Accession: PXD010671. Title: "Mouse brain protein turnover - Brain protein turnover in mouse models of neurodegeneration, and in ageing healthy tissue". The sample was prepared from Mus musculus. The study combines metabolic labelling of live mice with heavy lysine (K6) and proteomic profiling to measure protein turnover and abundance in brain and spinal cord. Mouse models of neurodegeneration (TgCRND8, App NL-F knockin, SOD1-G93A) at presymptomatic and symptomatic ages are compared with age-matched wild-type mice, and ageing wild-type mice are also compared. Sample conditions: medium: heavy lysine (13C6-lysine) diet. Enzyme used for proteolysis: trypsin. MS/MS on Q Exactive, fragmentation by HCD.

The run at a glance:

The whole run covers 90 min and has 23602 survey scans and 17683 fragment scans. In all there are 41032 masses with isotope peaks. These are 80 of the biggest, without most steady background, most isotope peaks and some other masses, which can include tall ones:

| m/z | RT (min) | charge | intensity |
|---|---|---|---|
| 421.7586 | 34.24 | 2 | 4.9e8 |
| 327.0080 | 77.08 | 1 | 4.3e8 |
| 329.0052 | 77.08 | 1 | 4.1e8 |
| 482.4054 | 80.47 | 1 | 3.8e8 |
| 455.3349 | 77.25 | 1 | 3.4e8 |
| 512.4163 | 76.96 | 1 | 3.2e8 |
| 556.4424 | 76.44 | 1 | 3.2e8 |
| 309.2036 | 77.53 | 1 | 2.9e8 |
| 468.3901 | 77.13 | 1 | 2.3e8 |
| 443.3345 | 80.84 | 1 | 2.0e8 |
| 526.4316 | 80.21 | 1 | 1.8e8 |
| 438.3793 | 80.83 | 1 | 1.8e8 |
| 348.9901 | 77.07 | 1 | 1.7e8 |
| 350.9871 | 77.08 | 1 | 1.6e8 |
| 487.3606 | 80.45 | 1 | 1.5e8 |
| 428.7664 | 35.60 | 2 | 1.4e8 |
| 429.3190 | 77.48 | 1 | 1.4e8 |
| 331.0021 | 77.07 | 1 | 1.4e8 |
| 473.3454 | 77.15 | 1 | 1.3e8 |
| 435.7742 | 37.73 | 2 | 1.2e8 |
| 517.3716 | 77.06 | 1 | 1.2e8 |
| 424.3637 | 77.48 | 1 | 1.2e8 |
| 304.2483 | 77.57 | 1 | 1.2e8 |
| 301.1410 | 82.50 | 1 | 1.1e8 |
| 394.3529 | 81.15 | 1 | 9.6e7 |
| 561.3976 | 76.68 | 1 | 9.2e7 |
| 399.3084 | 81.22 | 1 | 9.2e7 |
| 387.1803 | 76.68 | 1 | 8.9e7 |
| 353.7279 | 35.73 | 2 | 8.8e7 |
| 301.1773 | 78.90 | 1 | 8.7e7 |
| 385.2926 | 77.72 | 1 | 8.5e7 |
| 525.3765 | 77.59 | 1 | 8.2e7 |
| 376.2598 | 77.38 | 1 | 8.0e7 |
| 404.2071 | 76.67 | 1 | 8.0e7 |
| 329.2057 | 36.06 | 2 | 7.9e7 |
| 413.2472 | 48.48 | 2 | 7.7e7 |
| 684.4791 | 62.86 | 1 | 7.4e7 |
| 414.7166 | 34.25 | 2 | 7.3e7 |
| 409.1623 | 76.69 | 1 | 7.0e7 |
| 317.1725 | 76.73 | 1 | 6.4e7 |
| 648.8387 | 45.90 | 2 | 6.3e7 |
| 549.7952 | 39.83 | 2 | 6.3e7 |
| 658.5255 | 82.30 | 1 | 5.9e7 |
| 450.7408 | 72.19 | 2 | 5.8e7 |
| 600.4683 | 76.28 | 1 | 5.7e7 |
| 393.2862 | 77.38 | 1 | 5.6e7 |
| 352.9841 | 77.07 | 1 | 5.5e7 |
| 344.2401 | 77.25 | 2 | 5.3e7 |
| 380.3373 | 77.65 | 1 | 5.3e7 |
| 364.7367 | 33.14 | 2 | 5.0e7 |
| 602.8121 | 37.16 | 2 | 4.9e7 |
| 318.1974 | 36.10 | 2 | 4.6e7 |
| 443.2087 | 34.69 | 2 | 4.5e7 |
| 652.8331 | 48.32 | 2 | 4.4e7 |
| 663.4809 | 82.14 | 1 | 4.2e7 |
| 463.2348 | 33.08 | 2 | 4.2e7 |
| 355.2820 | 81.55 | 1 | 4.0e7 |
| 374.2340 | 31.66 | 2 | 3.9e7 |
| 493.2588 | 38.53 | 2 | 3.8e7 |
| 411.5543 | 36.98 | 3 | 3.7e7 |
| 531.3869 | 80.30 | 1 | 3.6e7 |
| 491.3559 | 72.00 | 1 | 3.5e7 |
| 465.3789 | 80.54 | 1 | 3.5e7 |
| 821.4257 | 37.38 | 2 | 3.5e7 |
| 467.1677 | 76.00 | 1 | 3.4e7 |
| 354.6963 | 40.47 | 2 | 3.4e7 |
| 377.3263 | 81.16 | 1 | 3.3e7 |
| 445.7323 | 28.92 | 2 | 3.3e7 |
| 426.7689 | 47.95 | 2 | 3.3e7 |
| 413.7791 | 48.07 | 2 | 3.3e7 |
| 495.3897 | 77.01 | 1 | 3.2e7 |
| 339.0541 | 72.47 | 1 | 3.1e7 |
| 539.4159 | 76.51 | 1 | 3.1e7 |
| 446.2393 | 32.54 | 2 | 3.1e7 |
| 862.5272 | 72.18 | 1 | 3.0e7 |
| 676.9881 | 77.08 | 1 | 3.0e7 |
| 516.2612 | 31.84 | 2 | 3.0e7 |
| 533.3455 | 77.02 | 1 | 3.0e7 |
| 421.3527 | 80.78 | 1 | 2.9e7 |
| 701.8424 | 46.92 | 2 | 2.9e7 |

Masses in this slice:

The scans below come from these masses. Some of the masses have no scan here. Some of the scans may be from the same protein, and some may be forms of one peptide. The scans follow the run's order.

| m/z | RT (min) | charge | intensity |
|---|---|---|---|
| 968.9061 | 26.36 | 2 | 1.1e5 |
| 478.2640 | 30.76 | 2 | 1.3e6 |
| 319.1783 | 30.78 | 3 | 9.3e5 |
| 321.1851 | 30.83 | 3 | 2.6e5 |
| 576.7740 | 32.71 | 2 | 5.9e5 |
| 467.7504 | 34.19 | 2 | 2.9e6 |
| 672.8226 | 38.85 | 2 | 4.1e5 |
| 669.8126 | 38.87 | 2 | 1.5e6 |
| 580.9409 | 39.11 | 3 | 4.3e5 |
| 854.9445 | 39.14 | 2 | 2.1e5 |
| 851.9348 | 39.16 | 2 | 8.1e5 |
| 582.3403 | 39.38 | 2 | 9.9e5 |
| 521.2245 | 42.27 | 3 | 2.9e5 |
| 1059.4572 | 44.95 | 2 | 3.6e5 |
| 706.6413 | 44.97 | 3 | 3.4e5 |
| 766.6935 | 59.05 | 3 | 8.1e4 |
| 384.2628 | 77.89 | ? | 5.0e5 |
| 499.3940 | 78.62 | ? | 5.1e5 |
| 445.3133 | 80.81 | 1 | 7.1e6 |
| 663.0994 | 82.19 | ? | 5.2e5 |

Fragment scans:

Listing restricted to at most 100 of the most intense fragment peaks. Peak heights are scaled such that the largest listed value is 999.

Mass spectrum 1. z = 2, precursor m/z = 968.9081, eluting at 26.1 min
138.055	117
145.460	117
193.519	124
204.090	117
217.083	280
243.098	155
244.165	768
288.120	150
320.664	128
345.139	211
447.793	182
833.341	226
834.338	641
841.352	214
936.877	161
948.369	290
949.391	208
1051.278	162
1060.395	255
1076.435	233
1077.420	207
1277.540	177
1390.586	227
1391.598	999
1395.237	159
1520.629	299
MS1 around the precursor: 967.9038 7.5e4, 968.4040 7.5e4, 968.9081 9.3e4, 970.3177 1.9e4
Peptide call: SEAGAEGGTVQN[+0.9840]GC[+57.0215]QDEPK isolated at M+2
Estimated probability: 85%
Fragment annotation: y2 244.165, y7 833.341, y8 948.369, y9 1076.435, y13 1390.586, b2 217.083, b3 288.120, b4 345.139, b10-H2O 841.352, y7 M+1 834.338, y13 M+1 1391.598

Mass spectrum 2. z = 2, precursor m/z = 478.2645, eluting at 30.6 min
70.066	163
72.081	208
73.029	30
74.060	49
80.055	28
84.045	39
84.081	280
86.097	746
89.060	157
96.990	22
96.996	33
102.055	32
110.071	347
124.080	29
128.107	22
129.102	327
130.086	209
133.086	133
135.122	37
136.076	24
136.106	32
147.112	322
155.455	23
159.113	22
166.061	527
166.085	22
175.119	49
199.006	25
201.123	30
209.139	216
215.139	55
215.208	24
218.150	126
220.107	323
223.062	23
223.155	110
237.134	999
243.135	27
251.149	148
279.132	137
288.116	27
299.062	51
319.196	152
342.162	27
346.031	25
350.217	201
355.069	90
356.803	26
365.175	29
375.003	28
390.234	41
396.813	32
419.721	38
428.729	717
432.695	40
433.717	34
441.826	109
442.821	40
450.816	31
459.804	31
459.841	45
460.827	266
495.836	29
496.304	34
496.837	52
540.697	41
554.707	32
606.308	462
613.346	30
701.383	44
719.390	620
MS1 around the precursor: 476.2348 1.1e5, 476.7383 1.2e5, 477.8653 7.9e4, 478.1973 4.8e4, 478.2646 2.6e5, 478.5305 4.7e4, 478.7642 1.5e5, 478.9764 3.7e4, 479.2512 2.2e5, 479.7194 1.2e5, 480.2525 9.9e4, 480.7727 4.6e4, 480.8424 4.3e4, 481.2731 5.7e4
Peptide call: VHISEATAK
Estimated probability: 99%
Fragment annotation: y1 147.112, y2 218.150, y3 319.196, y4 390.234, y6 606.308, y7 719.390, y8++ 428.729, b2 237.134, b3 350.217, y1-H2O 129.102, y1-NH3 130.086, y2-NH3 201.123, y7-H2O 701.383, y8-H2O++ 419.721, a2 209.139, internal-HI-CO 223.155, internal-HI 251.149, internal-SEA 288.116, immonium V 72.081, immonium T 74.060, immonium E-H2O 84.045, immonium K-NH3 84.081, immonium L/I 86.097, immonium E 102.055, immonium H 110.071

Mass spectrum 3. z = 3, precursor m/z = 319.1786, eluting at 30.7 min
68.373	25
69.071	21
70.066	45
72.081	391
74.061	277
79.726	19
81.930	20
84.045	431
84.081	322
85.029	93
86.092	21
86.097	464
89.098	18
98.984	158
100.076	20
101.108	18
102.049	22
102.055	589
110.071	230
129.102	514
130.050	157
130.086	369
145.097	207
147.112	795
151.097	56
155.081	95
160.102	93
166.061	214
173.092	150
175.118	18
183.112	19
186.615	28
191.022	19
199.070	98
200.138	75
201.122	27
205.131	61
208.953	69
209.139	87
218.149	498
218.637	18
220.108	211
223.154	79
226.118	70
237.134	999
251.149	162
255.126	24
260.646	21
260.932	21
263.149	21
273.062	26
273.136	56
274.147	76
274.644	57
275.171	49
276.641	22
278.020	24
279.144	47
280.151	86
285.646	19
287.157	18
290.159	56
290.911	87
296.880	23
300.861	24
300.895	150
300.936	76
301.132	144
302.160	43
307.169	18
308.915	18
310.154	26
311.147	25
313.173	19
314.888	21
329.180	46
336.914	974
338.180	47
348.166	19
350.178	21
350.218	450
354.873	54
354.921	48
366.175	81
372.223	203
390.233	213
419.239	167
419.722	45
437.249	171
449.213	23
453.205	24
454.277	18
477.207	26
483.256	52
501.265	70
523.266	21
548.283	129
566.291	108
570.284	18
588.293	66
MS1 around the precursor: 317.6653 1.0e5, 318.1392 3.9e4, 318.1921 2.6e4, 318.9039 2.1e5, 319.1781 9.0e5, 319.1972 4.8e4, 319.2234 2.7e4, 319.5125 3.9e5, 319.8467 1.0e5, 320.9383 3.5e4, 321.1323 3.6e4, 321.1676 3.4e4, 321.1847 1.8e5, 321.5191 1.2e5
The same neutral mass as scan 2, in a different charge state and at about the same time. The peaks in common include scan 2's b2, b3, y1, y2 and y4.
Peptide call: VHISEATAK
Estimated probability: 99%
Fragment annotation: y1 147.112, y1++ 74.061, y2 218.149, y3++ 160.102, y4 390.233, b2 237.134, b3 350.218, b4 437.249, b5 566.291, y1-H2O 129.102, y1-NH3 130.086, y2-H2O 200.138, y2-NH3 201.122, y3-H2O++ 151.097, y4-H2O 372.223, y4-H2O++ 186.615, y5-H2O 501.265, y6-H2O 588.293, y8-H2O++ 419.722, b4-H2O 419.239, b5-H2O 548.283, b5-H2O++ 274.644, a2 209.139, prec-H2O+++ 313.173, internal-AT-CO 145.097, internal-AT-H2O 155.081, internal-AT 173.092, internal-HI-CO 223.154, internal-HI 251.149, internal-HIS 338.180, immonium V 72.081, immonium E-H2O 84.045, immonium K-NH3 84.081, immonium L/I 86.097, immonium K 101.108, immonium E 102.055, immonium H 110.071

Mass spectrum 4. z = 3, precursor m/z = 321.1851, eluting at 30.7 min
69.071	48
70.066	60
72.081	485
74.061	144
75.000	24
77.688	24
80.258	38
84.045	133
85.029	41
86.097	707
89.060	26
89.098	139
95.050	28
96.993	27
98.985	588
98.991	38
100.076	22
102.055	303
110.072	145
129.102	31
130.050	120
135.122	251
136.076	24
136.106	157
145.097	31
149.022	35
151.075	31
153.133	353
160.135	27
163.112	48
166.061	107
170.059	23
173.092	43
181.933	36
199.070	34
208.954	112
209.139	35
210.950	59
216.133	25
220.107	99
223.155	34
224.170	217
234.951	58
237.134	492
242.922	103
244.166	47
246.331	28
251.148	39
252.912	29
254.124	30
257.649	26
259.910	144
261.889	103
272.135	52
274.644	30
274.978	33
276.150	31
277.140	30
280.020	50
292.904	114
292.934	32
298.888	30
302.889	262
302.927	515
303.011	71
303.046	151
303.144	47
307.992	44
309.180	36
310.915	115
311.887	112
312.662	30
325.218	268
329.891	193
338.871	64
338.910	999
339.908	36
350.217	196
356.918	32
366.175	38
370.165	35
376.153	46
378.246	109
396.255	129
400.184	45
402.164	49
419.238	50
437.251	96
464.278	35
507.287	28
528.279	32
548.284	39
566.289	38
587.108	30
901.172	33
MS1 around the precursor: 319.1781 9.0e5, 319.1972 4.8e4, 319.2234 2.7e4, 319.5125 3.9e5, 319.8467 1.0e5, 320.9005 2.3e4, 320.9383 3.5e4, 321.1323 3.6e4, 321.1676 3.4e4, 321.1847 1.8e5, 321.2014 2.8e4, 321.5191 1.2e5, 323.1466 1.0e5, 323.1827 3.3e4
Against scan 2, the neutral mass is about 6.02 Da heavier. The peaks in common include scan 2's b2 and b3. Shifted by that mass: scan 2's y1 to 153.133, y2 to 224.170, y3 to 325.218, y4 to 396.255.
Peptide call: VHISEATAK[+6.0201]
Estimated probability: 99%
Fragment annotation: y1 153.133, y2 224.170, y3 325.218, y3++ 163.112, y4 396.255, b2 237.134, b3 350.217, b4 437.251, b5 566.289, y1-H2O 135.122, y1-NH3 136.106, y4-H2O 378.246, y5-H2O 507.287, b4-H2O 419.238, b5-H2O 548.284, b5-H2O++ 274.644, a2 209.139, immonium V 72.081, immonium T 74.061, immonium E-H2O 84.045, immonium L/I 86.097, immonium E 102.055, immonium H 110.072

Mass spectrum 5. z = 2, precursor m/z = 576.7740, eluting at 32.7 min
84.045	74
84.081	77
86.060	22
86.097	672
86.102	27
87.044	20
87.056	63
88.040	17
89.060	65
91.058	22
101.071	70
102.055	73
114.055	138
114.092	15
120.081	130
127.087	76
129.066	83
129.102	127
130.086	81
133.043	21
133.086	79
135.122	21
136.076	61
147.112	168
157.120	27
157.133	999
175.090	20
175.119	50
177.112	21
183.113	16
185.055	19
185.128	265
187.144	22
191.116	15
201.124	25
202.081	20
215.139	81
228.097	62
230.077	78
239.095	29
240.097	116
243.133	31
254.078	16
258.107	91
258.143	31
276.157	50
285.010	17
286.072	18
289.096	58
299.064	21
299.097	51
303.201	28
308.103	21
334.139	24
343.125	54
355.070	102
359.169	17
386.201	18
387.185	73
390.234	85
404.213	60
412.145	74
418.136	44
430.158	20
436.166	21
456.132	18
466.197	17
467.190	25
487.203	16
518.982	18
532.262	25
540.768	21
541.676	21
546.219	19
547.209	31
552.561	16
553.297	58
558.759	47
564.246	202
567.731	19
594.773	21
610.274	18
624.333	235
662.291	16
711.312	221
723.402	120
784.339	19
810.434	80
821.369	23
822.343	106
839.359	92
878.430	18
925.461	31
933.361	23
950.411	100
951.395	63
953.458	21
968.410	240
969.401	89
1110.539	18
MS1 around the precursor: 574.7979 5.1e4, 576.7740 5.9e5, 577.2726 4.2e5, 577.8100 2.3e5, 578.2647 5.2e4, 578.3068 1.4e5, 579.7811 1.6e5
Peptide call: AIEQFC[+57.0215]QEK
Estimated probability: 99%
Fragment annotation: y1 147.112, y2 276.157, y3 404.213, y4 564.246, y5 711.312, y7 968.410, b2 185.128, y1-H2O 129.102, y1-NH3 130.086, y2-H2O 258.143, y3-H2O 386.201, y3-NH3 387.185, y6-NH3 822.343, y7-H2O 950.411, y7-NH3 951.395, a2 157.133, internal-IE-CO 215.139, internal-EQ-H2O 240.097, internal-IE 243.133, internal-EQ 258.107, internal-C[+57.0215]Q 289.096, internal-FC[+57.0215] 308.103, internal-C[+57.0215]QE 418.136, internal-QFC[+57.0215] 436.166, immonium E-H2O 84.045, immonium K-NH3 84.081, immonium L/I 86.097, immonium Q 101.071, immonium E 102.055, immonium F 120.081, immonium C(cam) 133.043

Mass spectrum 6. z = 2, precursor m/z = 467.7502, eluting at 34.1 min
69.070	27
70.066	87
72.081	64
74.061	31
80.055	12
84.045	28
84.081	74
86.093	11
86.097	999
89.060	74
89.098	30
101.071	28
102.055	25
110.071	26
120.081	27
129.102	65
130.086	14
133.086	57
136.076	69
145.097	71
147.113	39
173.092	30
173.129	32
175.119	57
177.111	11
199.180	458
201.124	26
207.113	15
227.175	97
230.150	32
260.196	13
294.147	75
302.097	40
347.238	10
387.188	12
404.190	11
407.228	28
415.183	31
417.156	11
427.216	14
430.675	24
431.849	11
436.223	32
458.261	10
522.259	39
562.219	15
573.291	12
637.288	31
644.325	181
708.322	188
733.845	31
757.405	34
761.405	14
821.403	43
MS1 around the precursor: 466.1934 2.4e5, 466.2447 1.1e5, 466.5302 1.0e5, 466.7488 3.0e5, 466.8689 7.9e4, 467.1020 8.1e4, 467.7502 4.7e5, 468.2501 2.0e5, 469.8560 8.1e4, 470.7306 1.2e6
Peptide call: IIADDLM[+15.9949]K
Estimated probability: 99%
Fragment annotation: y1 147.113, y2 294.147, y3 407.228, y4 522.259, y5 637.288, y6 708.322, y7 821.403, b2 227.175, y1-H2O 129.102, y1-NH3 130.086, y2-CH4SO 230.150, y4-CH4SO 458.261, y6-CH4SO 644.325, y7-CH4SO 757.405, a2 199.180, internal-ADD 302.097, internal-IADD 415.183, immonium K-NH3 84.081, immonium L/I 86.097

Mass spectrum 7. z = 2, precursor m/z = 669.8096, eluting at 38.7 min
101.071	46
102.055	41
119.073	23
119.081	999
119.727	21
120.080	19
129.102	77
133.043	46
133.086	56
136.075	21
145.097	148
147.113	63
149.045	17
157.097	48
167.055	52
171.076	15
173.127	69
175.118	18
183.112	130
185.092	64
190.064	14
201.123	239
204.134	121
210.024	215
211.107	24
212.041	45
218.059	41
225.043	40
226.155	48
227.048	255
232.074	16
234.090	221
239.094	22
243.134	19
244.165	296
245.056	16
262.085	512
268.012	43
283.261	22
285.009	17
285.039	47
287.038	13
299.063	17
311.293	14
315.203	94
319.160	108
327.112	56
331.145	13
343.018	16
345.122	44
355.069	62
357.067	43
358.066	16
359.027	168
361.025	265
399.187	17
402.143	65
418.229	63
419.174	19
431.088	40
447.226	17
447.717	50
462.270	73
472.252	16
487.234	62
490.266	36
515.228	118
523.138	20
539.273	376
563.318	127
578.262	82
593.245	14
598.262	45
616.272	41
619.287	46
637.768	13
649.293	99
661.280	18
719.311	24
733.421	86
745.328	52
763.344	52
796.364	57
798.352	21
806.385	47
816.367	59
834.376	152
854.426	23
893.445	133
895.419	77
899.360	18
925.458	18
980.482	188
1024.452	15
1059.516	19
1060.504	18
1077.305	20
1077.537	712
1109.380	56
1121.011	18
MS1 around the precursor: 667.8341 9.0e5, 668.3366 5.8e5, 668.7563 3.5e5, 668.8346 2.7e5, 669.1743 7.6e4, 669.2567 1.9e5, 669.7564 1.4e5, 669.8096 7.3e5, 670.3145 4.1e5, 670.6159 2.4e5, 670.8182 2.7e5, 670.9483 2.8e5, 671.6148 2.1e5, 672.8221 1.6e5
Peptide call: TC[+57.0215]PSC[+57.0215]GITFAPK
Estimated probability: 99%
Fragment annotation: y1 147.113, y2 244.165, y3 315.203, y4 462.270, y5 563.318, y7 733.421, y8 893.445, y8++ 447.226, y9 980.482, y10 1077.537, y10++ 539.273, y11++ 619.287, b2 262.085, y1-H2O 129.102, y2-H2O 226.155, y10-H2O 1059.516, y10-NH3 1060.504, a2 234.090, a3 331.145, internal-C[+57.0215]PS-H2O 327.112, internal-C[+57.0215]PS 345.122, internal-PSC[+57.0215]G 402.143, internal-PSC[+57.0215]GI 515.228, internal-PSC[+57.0215]GIT 616.272, immonium F 120.080, immonium C(cam) 133.043

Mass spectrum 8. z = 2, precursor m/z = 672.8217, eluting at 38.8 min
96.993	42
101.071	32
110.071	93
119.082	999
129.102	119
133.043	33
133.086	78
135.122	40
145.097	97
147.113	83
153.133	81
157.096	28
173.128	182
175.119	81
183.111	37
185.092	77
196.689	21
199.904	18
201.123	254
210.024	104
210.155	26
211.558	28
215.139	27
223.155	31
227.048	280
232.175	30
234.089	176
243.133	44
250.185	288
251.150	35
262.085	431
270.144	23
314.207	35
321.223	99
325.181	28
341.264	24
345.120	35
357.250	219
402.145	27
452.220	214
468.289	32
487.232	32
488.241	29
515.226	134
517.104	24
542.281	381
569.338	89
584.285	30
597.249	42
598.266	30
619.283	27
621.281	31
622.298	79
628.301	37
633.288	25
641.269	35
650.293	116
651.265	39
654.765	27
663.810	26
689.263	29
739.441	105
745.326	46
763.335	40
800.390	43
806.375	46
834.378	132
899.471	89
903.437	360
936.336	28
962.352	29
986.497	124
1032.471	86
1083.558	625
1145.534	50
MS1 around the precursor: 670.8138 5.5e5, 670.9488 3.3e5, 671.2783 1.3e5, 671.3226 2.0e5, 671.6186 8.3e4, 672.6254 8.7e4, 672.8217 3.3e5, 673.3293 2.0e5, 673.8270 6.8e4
Against scan 7, the neutral mass is about 6.02 Da heavier. Shared peaks include scan 7's b2. Moved by the same mass: that scan's y1 to 153.133, y2 to 250.185, y3 to 321.223, y4 to 468.289, y5 to 569.338.
Peptide call: TC[+57.0215]PSC[+57.0215]GITFAPK[+6.0201]
Estimated probability: 99%
Fragment annotation: y1 153.133, y2 250.185, y3 321.223, y4 468.289, y5 569.338, y7 739.441, y8 899.471, y9 986.497, y10 1083.558, y10++ 542.281, y11++ 622.298, b2 262.085, y1-H2O 135.122, y2-H2O 232.175, a2 234.089, prec-H2O++ 663.810, internal-C[+57.0215]PS 345.120, internal-PSC[+57.0215]G 402.145, internal-PSC[+57.0215]GI 515.226, immonium C(cam) 133.043

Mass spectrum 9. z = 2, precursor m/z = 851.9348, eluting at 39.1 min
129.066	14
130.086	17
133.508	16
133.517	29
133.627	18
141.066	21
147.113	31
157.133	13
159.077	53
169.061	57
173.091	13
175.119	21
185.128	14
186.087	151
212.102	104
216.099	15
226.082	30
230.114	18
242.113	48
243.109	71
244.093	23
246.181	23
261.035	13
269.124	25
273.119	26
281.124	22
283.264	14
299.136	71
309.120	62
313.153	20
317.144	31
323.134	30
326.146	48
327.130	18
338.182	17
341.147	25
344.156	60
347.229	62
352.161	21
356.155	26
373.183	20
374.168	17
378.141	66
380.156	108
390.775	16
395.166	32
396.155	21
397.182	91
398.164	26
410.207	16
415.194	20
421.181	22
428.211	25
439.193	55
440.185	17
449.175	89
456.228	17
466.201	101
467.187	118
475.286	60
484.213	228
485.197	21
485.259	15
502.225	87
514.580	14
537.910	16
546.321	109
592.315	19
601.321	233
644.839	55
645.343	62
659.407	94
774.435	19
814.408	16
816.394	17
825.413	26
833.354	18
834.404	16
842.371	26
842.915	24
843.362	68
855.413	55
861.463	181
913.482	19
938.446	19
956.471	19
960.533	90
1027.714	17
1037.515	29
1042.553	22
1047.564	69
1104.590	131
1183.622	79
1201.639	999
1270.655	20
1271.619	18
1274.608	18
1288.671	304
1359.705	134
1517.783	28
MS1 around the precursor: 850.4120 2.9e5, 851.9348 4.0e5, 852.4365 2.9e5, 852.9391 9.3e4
Peptide call: GQGTASPGSVSDLAQTVK
Estimated probability: 99%
Fragment annotation: y1 147.113, y2 246.181, y3 347.229, y4 475.286, y5 546.321, y6 659.407, y7 774.435, y8 861.463, y9 960.533, y10 1047.564, y11 1104.590, y12 1201.639, y12++ 601.321, y13 1288.671, y13++ 644.839, y14 1359.705, y16 1517.783, b2 186.087, b3 243.109, b4 344.156, b5 415.194, b6 502.225, y1-NH3 130.086, y12-H2O 1183.622, y12-H2O++ 592.315, y13-H2O 1270.655, y17-H2O++ 814.408, b2-NH3 169.061, b3-NH3 226.082, b4-H2O 326.146, b4-NH3 327.130, b5-H2O 397.182, b5-NH3 398.164, b6-H2O 484.213, b6-NH3 485.197, internal-GT-H2O 141.066, internal-LA-CO 157.133, internal-GT 159.077, internal-TA 173.091, internal-LA 185.128, internal-QT-H2O 212.102, internal-QT 230.114, internal-SPG 242.113, internal-GTAS 317.144, internal-DLAQ 428.211, y13++ M+1 645.343

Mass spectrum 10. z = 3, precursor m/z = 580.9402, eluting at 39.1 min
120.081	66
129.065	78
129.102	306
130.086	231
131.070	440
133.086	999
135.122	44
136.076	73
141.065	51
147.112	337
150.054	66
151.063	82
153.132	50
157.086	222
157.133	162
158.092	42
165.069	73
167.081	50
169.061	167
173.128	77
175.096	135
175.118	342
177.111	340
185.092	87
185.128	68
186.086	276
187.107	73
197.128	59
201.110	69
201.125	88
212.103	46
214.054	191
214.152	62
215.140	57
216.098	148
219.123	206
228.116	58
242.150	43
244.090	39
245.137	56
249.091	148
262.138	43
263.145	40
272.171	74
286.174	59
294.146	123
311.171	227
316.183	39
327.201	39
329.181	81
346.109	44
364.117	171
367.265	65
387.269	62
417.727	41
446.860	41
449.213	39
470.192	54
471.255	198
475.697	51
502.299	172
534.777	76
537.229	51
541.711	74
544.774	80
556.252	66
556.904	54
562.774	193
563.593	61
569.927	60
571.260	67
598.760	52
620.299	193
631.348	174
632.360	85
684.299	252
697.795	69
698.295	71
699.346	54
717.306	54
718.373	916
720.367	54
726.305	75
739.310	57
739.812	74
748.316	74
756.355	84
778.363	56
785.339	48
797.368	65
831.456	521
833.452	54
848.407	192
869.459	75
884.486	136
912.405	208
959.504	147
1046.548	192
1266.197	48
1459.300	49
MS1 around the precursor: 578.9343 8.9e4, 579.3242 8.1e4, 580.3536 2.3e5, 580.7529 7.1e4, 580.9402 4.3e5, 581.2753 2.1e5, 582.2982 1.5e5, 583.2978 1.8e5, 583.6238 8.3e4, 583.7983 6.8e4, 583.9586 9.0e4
Peptide call: GQGTASPGSVSDLAQTVK with a calcium ion in place of two protons (+37.947 Da); the site is not settled
Estimated probability: 40%
Fragment annotation: y1 147.112, y12++ 620.299, y16++ 778.363, b2 186.086, y1-H2O 129.102, y1-NH3 130.086, b2-NH3 169.061, b9-NH3 726.305, b11-NH3 912.405, a2 158.092

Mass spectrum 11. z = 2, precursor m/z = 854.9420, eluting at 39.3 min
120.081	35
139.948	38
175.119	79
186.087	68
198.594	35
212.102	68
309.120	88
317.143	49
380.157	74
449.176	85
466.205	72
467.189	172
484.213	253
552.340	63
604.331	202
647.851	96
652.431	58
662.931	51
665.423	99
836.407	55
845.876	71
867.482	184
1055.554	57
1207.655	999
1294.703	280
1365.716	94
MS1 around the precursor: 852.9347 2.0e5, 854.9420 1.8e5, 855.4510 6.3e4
Against scan 9, this peptide measures about 6.01 Da heavier. Recurring here: that scan's b2. Shifted by that mass, divided by the ion's charge: that scan's y5 to 552.340, y6 to 665.423, y8 to 867.482, y12 to 1207.655, y12++ to 604.331.
Peptide call: GQGTASPGSVSDLAQTVK[+6.0201]
Estimated probability: 90%
Fragment annotation: y5 552.340, y6 665.423, y8 867.482, y12 1207.655, y12++ 604.331, y13++ 647.851, y14 1365.716, b2 186.087, b6-H2O 484.213, internal-GTAS 317.143

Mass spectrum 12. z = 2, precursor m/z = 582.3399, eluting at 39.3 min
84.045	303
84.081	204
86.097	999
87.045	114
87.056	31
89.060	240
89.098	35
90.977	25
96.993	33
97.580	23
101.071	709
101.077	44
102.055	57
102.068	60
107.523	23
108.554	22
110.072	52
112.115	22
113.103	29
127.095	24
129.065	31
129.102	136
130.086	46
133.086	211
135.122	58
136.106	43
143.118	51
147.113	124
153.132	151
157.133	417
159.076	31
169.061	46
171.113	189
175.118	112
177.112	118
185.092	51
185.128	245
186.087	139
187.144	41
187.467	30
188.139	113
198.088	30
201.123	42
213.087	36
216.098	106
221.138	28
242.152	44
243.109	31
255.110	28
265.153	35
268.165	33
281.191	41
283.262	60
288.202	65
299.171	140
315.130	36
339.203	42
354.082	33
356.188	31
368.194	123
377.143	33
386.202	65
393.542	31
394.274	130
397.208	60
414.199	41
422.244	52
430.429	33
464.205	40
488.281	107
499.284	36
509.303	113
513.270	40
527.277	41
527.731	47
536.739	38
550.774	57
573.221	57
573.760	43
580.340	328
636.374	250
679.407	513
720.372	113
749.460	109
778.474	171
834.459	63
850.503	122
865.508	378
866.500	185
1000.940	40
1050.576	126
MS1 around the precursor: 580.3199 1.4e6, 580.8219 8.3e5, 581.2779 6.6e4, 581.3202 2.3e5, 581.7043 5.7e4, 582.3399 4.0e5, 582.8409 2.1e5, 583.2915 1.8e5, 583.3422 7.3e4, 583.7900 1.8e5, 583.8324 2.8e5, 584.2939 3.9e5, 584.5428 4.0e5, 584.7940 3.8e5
Peptide call: LGQSVVADQLK[+6.0201]
Estimated probability: 99%
Fragment annotation: y1 153.132, y3 394.274, y4 509.303, y5 580.340, y6 679.407, y7 778.474, y8 865.508, b2 171.113, b3 299.171, b4 386.202, y1-H2O 135.122, y1-NH3 136.106, y9-H2O++ 488.281, b4-H2O 368.194, a2 143.118, internal-ADQ 315.130, internal-VADQ 414.199, immonium Q-NH3 84.045, immonium L/I 86.097, immonium Q 101.071

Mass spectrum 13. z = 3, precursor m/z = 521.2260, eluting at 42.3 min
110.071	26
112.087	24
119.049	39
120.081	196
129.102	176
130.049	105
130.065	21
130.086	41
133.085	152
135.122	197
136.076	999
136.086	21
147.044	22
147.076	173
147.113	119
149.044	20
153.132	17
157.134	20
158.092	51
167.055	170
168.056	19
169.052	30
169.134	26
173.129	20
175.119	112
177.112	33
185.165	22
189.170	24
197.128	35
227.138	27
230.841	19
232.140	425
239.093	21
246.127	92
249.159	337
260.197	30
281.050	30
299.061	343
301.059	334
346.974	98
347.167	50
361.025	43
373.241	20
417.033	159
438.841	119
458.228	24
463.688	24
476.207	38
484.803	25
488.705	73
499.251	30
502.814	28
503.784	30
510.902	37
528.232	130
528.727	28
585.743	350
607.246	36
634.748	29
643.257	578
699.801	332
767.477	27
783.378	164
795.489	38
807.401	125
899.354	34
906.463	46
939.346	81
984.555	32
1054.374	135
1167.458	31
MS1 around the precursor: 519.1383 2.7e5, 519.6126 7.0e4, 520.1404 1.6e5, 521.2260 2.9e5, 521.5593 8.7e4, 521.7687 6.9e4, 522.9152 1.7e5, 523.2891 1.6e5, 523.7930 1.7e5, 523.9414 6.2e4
Peptide call: YLDDRYEMEDGR
Estimated probability: 99%
Fragment annotation: y1 175.119, y2 232.140, y3 347.167, y4 476.207, y5 607.246, y7 899.354, y8++ 528.232, y9++ 585.743, y10++ 643.257, y11++ 699.801, y1-NH3 158.092, y10-NH3++ 634.748, a2 249.159, immonium R-NH3 112.087, immonium Y 136.076

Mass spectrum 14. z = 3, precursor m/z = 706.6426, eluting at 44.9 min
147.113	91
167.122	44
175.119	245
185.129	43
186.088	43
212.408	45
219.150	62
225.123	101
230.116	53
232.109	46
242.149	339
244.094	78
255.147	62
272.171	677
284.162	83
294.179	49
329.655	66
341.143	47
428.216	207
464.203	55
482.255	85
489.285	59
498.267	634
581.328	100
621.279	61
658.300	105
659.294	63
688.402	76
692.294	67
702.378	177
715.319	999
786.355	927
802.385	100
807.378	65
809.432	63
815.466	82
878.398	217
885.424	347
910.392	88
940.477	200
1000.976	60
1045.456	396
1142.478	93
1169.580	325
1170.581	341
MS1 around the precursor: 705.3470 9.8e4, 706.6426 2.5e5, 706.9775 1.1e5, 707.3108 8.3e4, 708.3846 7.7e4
Peptide call: ISTLGDC[+57.0215]YYC[+57.0215]VAGC[+57.0215]PEPR
Estimated probability: 99%
Fragment annotation: y1 175.119, y2 272.171, y4 498.267, y5 658.300, y5++ 329.655, y6 715.319, y7 786.355, y8 885.424, y9 1045.456, b8 910.392, y2-NH3 255.147, b3-H2O 284.162

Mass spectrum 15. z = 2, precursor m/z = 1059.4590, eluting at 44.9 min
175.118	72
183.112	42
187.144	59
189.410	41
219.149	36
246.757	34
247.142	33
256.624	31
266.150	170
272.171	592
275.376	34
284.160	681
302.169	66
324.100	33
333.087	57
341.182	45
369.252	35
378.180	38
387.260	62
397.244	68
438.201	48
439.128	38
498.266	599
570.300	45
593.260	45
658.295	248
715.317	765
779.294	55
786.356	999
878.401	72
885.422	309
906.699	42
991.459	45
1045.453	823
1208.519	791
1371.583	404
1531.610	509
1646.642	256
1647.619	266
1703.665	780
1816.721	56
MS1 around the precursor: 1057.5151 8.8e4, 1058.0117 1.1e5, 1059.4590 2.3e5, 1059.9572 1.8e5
Same neutral mass as scan 14, at another charge and at about the same time. Recurring here: scan 14's y1, y2, y4, y5, y6, y7, y8 and y9.
Peptide call: ISTLGDC[+57.0215]YYC[+57.0215]VAGC[+57.0215]PEPR
Estimated probability: 99%
Fragment annotation: y1 175.118, y2 272.171, y4 498.266, y5 658.295, y6 715.317, y7 786.356, y8 885.422, y9 1045.453, y10 1208.519, y11 1371.583, y12 1531.610, y13 1646.642, y14 1703.665, b3 302.169, b2-H2O 183.112, b3-H2O 284.160, b4-H2O 397.244, internal-C[+57.0215]Y 324.100, internal-GDC[+57.0215] 333.087, internal-DC[+57.0215]Y 439.128

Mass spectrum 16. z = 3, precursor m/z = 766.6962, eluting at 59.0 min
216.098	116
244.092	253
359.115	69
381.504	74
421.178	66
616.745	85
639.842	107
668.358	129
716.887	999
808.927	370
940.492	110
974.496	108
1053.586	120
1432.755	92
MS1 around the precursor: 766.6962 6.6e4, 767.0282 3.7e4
Peptide call: NEDC[+57.0215]YPSPGPGALHWELLSR
Estimated probability: 90%
Fragment annotation: y7 940.492, y8 1053.586, y11++ 639.842, y12++ 668.358, y13 1432.755, y13++ 716.887, y15++ 808.927, b2 244.092, b3 359.115, a2 216.098

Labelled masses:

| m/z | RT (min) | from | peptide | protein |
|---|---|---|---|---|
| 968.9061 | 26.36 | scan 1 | SEAGAEGGTVQN[+0.9840]GC[+57.0215]QDEPK isolated at M+2 | Adcy9 |
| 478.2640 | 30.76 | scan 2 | VHISEATAK | Adcy9 |
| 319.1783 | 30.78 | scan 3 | VHISEATAK | Adcy9 |
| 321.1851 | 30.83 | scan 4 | VHISEATAK[+6.0201] | Adcy9 |
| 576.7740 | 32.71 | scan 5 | AIEQFC[+57.0215]QEK | Adcy9 |
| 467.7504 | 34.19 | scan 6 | IIADDLM[+15.9949]K | Adcy9 |
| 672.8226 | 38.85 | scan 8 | TC[+57.0215]PSC[+57.0215]GITFAPK[+6.0201] | Adcy9 |
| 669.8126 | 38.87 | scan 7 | TC[+57.0215]PSC[+57.0215]GITFAPK | Adcy9 |
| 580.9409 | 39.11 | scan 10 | GQGTASPGSVSDLAQTVK with a calcium ion in place of two protons (+37.947 Da); the site is not settled (only a guess) | Adcy9, if the peptide is right |
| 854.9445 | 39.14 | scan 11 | GQGTASPGSVSDLAQTVK[+6.0201] | Adcy9 |
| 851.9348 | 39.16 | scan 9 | GQGTASPGSVSDLAQTVK | Adcy9 |
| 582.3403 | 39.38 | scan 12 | LGQSVVADQLK[+6.0201] | Adcy9 |
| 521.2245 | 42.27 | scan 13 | YLDDRYEMEDGR | Adcy9 |
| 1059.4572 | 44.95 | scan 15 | ISTLGDC[+57.0215]YYC[+57.0215]VAGC[+57.0215]PEPR | Adcy9 |
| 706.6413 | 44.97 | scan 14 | ISTLGDC[+57.0215]YYC[+57.0215]VAGC[+57.0215]PEPR | Adcy9 |
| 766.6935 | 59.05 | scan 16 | NEDC[+57.0215]YPSPGPGALHWELLSR | Adcy9 |
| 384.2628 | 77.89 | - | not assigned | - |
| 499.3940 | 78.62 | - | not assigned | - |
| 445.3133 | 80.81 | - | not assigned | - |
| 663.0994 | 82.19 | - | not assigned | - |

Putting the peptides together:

- Scans 1, 2, 3, 4, 5, 6, 7, 8, 9, 11, 12, 13, 14, 15 and 16: 10 peptides of Adenylate cyclase type 9 (Adcy9, P51830). These scans cover residues 265-284, 341-348, 438-455, 472-480, 529-549, 554-564, 605-622 and 629-659 of its 1353 residues. Scan 10 may belong here too.